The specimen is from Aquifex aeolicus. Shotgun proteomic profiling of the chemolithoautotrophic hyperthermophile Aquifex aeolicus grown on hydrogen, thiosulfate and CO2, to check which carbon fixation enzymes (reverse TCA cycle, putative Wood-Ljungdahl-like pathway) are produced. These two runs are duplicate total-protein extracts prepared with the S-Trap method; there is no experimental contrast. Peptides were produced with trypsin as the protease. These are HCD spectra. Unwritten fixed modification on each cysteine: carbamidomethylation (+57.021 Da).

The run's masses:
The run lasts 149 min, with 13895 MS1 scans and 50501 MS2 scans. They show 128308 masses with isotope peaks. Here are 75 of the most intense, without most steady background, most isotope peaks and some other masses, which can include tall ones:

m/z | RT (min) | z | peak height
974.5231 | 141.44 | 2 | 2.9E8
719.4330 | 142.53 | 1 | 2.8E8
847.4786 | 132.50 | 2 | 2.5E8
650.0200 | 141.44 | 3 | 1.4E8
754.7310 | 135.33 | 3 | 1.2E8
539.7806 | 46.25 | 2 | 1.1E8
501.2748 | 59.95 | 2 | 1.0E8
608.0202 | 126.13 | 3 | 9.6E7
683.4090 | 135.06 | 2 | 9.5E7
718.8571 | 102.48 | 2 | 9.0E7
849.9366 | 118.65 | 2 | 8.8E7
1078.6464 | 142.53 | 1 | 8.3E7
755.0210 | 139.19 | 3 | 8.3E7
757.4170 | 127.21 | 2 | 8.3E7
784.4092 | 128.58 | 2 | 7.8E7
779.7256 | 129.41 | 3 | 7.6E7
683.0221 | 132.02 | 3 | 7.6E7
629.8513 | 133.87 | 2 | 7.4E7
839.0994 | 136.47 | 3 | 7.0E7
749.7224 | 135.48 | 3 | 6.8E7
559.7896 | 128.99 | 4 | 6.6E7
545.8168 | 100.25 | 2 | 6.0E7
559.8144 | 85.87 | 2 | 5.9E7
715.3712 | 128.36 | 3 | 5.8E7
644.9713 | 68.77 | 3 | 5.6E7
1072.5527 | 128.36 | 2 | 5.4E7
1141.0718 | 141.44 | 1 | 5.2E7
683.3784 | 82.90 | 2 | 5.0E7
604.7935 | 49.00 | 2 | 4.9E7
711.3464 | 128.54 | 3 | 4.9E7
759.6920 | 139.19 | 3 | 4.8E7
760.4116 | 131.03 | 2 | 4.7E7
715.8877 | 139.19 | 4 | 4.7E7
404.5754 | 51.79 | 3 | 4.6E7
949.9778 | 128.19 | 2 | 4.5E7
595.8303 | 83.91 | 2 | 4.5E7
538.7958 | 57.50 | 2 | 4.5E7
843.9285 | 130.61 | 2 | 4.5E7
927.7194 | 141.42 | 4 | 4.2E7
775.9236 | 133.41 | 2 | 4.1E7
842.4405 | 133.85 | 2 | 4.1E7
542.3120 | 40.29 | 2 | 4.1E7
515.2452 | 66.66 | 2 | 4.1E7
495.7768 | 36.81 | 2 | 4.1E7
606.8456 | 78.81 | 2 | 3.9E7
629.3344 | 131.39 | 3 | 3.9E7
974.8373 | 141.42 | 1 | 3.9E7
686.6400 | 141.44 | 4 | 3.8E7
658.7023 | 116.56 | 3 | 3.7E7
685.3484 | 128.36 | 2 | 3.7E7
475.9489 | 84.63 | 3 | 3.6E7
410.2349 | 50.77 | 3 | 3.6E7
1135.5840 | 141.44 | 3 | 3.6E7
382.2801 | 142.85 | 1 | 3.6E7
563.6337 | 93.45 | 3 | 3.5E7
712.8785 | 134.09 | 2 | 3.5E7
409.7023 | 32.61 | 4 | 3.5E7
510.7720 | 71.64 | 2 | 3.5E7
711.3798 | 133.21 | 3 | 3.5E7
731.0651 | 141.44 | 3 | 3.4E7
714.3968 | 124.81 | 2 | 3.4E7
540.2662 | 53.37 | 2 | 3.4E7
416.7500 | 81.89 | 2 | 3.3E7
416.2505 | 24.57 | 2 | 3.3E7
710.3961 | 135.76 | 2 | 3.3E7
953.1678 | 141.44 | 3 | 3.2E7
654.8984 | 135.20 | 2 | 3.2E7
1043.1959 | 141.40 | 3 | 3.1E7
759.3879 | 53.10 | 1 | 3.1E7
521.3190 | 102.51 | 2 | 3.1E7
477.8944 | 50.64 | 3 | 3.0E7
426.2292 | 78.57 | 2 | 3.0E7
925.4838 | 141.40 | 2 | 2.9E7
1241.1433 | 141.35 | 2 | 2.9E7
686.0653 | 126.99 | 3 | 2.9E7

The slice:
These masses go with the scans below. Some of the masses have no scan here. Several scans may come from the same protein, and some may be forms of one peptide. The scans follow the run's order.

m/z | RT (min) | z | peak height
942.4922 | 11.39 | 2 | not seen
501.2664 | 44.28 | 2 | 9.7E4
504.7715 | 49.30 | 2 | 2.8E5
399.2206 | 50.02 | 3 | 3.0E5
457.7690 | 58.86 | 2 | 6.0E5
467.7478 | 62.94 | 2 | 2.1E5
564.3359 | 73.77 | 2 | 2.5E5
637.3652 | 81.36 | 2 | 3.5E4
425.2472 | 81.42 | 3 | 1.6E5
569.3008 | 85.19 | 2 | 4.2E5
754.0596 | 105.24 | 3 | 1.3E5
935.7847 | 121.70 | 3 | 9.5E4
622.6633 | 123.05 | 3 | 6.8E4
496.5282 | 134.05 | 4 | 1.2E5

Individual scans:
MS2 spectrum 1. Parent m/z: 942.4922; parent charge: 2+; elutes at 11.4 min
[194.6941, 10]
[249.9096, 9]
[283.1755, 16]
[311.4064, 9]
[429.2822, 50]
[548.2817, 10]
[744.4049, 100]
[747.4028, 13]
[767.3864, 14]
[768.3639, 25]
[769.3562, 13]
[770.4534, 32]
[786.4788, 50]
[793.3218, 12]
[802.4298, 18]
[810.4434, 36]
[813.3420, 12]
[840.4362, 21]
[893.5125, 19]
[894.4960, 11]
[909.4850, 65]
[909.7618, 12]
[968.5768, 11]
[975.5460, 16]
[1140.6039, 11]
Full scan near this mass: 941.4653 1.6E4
Proposed peptide: unidentified

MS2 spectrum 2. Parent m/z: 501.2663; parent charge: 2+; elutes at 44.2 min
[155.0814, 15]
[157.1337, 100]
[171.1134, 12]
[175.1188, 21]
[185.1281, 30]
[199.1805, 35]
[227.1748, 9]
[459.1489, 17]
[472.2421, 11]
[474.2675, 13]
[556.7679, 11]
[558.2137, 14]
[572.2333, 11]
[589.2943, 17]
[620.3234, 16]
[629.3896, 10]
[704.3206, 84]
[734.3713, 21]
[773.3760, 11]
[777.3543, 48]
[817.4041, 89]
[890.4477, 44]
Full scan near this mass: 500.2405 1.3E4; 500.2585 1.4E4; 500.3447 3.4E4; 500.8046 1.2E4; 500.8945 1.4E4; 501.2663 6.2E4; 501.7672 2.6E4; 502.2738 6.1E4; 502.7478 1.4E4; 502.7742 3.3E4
Proposed peptide: ALIDDNNVK [99%]
Annotation:
  157.1337 a2
  817.4041 y7
  704.3206 y6
  199.1805 int. LI-28
  185.1281 b2
  589.2943 y5
  459.1489 int. DDNN
  474.2675 y4
  227.1748 int. LI

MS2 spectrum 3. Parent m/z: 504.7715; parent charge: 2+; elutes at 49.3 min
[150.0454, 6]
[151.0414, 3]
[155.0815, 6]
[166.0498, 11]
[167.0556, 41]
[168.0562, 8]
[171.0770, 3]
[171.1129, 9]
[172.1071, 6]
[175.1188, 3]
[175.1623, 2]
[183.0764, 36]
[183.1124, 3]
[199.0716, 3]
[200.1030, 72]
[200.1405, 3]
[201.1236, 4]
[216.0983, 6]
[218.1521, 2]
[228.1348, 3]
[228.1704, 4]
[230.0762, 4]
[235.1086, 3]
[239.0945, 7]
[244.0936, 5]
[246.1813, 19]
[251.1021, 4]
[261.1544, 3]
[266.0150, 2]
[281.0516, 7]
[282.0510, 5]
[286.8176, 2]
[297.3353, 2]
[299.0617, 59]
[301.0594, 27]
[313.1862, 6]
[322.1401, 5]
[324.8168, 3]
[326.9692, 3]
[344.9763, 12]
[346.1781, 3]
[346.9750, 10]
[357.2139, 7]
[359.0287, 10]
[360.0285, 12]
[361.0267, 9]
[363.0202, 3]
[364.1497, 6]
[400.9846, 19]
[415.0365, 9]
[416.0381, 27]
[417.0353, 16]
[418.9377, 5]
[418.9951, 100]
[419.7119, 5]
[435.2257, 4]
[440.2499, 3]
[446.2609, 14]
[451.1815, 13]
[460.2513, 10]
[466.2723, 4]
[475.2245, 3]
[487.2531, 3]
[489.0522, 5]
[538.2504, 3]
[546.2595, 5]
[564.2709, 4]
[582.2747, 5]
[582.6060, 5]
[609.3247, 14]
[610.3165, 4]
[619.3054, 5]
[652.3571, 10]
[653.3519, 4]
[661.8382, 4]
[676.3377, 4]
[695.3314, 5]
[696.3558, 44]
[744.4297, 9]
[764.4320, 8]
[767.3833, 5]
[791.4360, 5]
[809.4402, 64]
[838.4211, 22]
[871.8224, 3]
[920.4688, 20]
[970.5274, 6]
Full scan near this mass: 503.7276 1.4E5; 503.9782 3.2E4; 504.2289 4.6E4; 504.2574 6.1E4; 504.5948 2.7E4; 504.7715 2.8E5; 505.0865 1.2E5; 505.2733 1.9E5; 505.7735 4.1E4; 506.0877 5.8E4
Proposed peptide: AQLSYAEVK [99%]
Annotation:
  200.1030 b2
  809.4402 y7
  696.3558 y6
  183.0764 b2-17
  920.4688 y8-17
  246.1813 y2
  609.3247 y5
  446.2609 y4
  451.1815 int. SYAE
  460.2513 y8-18(2+)
  357.2139 y3-18
  364.1497 int. YAE
  172.1071 a2
  313.1862 b3
  322.1401 int. SYA
  546.2595 b5-17
  791.4360 y7-18
  435.2257 int. LSYA
  228.1704 y2-18

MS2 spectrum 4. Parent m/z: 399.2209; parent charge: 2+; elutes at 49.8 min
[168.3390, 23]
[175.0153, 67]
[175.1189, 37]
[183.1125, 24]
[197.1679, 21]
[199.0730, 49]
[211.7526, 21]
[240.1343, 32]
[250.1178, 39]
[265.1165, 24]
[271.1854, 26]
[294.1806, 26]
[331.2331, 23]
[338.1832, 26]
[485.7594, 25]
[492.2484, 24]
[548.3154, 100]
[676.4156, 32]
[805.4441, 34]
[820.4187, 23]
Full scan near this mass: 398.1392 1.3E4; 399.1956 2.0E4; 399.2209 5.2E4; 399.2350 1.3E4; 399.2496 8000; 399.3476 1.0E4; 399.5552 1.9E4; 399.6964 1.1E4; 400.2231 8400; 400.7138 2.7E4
Proposed peptide: not identified

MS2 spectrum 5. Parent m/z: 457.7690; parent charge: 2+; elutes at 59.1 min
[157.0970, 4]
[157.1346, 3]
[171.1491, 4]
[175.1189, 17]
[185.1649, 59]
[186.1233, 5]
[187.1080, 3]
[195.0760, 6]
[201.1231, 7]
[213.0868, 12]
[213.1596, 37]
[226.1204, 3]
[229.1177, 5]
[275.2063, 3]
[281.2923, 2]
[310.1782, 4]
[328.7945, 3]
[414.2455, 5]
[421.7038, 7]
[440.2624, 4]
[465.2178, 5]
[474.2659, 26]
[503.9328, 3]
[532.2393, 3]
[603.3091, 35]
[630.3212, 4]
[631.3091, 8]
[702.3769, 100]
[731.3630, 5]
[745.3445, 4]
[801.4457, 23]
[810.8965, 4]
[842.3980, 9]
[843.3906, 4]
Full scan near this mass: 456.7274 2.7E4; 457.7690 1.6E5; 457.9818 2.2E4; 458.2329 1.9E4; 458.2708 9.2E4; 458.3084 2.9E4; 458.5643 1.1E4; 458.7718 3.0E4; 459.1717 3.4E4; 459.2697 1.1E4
Proposed peptide: IVVEGIER [99%]
Annotation:
  702.3769 y6
  185.1649 a2
  213.1596 b2
  603.3091 y5
  474.2659 y4
  801.4457 y7
  175.1189 y1
  201.1231 int. VE-28
  229.1177 int. VE

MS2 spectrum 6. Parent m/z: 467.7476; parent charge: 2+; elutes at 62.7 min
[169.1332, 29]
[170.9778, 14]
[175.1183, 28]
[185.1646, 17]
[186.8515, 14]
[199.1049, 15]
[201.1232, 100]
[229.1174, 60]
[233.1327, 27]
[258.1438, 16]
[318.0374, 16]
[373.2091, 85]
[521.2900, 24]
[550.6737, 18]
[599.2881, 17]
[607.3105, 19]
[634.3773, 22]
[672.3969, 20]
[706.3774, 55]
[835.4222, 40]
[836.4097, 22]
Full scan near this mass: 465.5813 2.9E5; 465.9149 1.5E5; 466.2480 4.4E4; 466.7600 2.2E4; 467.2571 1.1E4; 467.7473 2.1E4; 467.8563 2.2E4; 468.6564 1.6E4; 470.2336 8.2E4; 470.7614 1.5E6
Proposed peptide: VEVSFPEK [99%]
Annotation:
  201.1232 a2
  373.2091 y3
  229.1174 b2
  706.3774 y6
  835.4222 y7
  607.3105 y5
  258.1438 y2-18

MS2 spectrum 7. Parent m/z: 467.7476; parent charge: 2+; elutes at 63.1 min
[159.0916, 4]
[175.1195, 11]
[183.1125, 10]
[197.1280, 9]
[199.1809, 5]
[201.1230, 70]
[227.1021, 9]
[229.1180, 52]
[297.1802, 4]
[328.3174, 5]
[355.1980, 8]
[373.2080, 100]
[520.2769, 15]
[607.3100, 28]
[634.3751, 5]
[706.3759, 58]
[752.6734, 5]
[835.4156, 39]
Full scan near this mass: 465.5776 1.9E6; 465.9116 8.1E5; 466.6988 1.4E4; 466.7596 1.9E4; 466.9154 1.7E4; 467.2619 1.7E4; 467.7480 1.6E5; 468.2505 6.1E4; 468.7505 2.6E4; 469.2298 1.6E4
The same precursor as scan 6 and at about the same time. Recurring here: that scan's b2, y3, y5, y6 and y7.
Proposed peptide: VEVSFPEK [99%]
Annotation:
  373.2080 y3
  201.1230 a2
  706.3759 y6
  229.1180 b2
  835.4156 y7
  607.3100 y5
  520.2769 y4
  227.1021 int. PE
  355.1980 y3-18

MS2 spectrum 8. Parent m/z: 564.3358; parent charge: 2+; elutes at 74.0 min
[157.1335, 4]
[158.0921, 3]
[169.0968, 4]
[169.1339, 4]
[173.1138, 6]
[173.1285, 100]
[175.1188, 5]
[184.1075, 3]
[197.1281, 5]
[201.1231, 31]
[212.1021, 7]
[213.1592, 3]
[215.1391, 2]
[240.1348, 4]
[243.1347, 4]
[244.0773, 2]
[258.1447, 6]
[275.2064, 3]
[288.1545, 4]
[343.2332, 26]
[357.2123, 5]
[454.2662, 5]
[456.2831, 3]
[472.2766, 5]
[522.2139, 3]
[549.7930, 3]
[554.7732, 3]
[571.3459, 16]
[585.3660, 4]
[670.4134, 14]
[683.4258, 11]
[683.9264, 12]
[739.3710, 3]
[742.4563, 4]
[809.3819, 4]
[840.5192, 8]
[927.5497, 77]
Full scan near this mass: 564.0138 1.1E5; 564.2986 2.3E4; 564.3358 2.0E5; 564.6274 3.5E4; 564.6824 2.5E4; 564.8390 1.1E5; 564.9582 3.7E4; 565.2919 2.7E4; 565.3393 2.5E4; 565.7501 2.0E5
Proposed peptide: TVSGLVVEPVK [99%]
Annotation:
  173.1285 a2
  927.5497 y9
  201.1231 b2
  343.2332 y3
  571.3459 y5
  670.4134 y6
  840.5192 y8
  258.1447 int. SGL
  357.2123 int. VSGL
  472.2766 y4
  454.2662 y4-18
  197.1281 int. PV
  240.1348 int. SGL-18
  288.1545 b3
  169.1339 int. PV-28
  213.1592 int. LV

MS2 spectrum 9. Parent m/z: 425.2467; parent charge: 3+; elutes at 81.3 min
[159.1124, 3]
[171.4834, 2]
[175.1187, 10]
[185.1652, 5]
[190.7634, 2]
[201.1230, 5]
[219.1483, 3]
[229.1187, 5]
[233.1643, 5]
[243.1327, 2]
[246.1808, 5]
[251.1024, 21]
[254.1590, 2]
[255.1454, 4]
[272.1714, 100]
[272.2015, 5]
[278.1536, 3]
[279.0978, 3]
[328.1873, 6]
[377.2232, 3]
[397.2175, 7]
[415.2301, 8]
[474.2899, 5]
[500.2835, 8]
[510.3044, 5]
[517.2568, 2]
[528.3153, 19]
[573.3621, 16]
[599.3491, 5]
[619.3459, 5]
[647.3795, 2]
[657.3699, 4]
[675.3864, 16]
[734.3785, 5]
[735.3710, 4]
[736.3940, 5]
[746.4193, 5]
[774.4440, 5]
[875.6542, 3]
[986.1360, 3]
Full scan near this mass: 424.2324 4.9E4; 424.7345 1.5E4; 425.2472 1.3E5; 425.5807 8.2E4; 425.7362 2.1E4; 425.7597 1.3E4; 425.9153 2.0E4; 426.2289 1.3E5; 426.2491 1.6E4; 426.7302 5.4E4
Proposed peptide: KGQTLFVIDPR [99%]
Annotation:
  272.1714 y2
  528.3153 b5
  675.3864 b6
  175.1187 y1
  415.2301 b4
  500.2835 y4
  397.2175 b4-18
  328.1873 int. VID
  599.3491 y5
  229.1187 int. ID
  746.4193 y6
  774.4440 b7
  510.3044 b5-18
  201.1230 int. ID-28
  255.1454 y2-17
  657.3699 b6-18
  254.1590 y2-18

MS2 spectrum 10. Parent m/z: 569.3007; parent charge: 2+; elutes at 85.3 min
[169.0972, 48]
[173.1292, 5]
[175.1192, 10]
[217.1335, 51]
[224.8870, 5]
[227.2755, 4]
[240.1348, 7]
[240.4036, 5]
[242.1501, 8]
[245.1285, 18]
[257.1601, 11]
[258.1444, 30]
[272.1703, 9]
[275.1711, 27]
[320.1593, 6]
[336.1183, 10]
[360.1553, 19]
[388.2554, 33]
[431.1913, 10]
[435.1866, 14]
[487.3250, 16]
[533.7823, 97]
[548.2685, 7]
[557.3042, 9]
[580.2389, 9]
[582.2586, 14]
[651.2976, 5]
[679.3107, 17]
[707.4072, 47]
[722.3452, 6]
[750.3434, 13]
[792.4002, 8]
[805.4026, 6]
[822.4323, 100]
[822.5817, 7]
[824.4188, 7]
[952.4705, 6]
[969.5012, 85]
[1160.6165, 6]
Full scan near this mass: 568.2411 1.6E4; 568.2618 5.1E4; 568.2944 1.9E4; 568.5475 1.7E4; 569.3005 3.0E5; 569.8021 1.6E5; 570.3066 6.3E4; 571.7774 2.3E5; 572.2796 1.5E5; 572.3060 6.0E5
Proposed peptide: APFDGYVIQK [99%]
Annotation:
  822.4323 y7
  533.7823 y9(2+)
  969.5012 y8
  217.1335 int. PF-28
  169.0972 b2
  707.4072 y6
  388.2554 y3
  258.1444 y2-17
  275.1711 y2
  360.1553 int. PFD
  245.1285 int. PF
  679.3107 int. PFDGYV
  487.3250 y4
  435.1866 int. DGYV
  750.3434 b7
  257.1601 y2-18
  336.1183 int. DGY
  431.1913 b4
  580.2389 int. PFDGY
  242.1501 int. IQ
  805.4026 y7-17
  952.4705 y8-17
  722.3452 a7
  320.1593 int. GYV

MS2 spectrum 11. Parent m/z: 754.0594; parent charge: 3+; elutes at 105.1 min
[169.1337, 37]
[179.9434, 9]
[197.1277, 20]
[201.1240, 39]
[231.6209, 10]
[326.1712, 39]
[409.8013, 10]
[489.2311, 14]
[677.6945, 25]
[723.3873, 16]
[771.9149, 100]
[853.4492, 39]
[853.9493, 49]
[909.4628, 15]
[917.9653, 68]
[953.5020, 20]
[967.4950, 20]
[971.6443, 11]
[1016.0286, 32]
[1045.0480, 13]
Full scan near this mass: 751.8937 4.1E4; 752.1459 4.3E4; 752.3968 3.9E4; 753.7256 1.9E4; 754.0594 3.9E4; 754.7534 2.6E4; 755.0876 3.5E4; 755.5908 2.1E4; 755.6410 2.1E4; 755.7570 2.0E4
Proposed peptide: EVPVEYPGTIVAGDRAEISTR as its M+1 isotope [90%]
Annotation:
  771.9149 y15(2+)
  917.9653 y17(2+)
  853.9493 y16(2+) isotope
  201.1240 a2
  853.4492 y16(2+)
  326.1712 b3
  169.1337 int. VP-28
  1016.0286 y19(2+)
  197.1277 int. VP
  967.4950 y18(2+)
  723.3873 y14(2+)
  909.4628 y17-17(2+)
  489.2311 int. PVEY

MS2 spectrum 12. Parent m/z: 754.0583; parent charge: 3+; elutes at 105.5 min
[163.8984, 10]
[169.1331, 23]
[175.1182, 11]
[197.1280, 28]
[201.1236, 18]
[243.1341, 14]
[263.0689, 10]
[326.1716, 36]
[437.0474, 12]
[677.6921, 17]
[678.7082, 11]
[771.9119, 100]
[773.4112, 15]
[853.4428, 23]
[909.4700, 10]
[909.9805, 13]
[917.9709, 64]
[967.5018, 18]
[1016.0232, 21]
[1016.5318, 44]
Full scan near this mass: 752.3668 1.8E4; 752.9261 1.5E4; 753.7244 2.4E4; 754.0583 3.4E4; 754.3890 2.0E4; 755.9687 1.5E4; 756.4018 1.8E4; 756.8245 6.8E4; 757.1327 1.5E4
Proposed peptide: EVPVEYPGTIVAGDRAEISTR as its M+1 isotope [90%]
Annotation:
  771.9119 y15(2+)
  917.9709 y17(2+)
  1016.5318 y19(2+) isotope
  326.1716 b3
  197.1280 int. VP
  169.1331 int. VP-28
  853.4428 y16(2+)
  1016.0232 y19(2+)
  201.1236 a2
  967.5018 y18(2+)
  243.1341 int. EI
  175.1182 y1

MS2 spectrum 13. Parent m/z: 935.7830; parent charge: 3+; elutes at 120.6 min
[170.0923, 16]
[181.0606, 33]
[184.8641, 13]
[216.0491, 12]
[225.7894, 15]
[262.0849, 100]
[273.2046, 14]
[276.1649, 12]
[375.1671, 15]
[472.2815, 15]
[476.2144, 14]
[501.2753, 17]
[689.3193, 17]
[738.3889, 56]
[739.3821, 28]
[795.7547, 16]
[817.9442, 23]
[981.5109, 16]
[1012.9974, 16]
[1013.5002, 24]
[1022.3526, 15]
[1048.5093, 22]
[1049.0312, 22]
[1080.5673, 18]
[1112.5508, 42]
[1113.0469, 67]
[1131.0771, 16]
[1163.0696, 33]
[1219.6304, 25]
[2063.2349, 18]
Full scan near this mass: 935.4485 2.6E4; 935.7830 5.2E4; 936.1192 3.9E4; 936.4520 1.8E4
Proposed peptide: unidentified

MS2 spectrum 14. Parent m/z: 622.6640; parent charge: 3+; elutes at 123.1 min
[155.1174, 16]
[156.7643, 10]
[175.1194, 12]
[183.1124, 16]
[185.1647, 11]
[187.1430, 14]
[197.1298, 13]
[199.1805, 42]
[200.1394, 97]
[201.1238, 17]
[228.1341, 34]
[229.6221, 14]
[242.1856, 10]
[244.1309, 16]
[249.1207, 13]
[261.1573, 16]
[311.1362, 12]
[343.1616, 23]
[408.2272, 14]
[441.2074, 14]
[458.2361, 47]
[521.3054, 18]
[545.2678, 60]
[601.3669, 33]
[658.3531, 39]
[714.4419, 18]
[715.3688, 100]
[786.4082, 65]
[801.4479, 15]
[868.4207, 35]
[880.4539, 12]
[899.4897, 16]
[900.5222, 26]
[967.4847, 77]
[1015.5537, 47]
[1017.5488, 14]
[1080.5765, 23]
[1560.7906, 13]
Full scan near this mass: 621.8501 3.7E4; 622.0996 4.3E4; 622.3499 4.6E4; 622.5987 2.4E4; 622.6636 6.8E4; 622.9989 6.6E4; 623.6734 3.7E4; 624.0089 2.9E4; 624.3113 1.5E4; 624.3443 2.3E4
Proposed peptide: KLGNYYEVLAGLSPGER [99%]
Annotation:
  715.3688 y7
  967.4847 b8
  786.4082 y8
  545.2678 y5
  458.2361 y4
  658.3531 y6
  868.4207 b7
  1080.5765 b9
  201.1238 int. LS
  183.1124 int. LS-18
  899.4897 y9
  441.2074 y4-17
  229.6221 y4(2+)
  175.1194 y1
  242.1856 b2

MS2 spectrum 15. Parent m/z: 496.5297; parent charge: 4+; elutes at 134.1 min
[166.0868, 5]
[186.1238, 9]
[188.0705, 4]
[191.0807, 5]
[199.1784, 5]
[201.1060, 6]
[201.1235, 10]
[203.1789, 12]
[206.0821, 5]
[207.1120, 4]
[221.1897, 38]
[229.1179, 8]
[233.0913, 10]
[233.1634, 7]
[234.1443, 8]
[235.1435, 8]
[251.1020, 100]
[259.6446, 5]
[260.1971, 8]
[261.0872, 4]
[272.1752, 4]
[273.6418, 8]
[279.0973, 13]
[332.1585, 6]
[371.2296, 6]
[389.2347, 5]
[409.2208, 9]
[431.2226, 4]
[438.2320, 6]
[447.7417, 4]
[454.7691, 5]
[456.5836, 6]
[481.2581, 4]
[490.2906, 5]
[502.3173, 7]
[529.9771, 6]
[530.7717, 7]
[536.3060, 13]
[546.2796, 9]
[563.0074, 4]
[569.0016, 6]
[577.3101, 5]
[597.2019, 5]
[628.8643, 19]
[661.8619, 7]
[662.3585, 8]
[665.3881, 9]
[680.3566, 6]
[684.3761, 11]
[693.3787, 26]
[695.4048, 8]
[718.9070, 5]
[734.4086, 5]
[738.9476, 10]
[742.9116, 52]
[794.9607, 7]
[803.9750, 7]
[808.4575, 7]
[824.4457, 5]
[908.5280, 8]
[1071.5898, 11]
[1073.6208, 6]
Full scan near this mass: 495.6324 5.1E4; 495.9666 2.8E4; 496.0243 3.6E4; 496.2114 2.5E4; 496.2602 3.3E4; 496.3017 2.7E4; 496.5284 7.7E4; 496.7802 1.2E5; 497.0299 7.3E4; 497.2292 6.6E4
Proposed peptide: no confident match

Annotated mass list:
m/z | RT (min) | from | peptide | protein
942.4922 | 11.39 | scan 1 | unknown | -
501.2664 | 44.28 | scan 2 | ALIDDNNVK | acrE
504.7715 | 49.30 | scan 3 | AQLSYAEVK | acrE
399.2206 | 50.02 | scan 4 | unknown | -
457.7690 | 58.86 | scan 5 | IVVEGIER | acrE
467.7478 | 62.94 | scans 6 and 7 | VEVSFPEK | acrE
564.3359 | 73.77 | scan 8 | TVSGLVVEPVK | acrE
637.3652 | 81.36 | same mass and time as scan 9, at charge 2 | KGQTLFVIDPR | acrE
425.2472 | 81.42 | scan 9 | KGQTLFVIDPR | acrE
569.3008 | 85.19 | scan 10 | APFDGYVIQK | acrE
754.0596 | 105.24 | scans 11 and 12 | EVPVEYPGTIVAGDRAEISTR as its M+1 isotope | acrE
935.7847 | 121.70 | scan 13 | unknown | -
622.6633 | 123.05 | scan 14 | KLGNYYEVLAGLSPGER | acrE
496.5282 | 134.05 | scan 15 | unknown | -

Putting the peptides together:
- Scans 2, 3, 5, 6, 7, 8, 9, 10, 11, 12 and 14: 9 peptides of Acriflavin resistance protein AcrE (acrE, O66917). These scans cover residues 41-51, 55-75, 93-103, 187-205, 229-236, 280-288 and 341-365 of its 374 residues.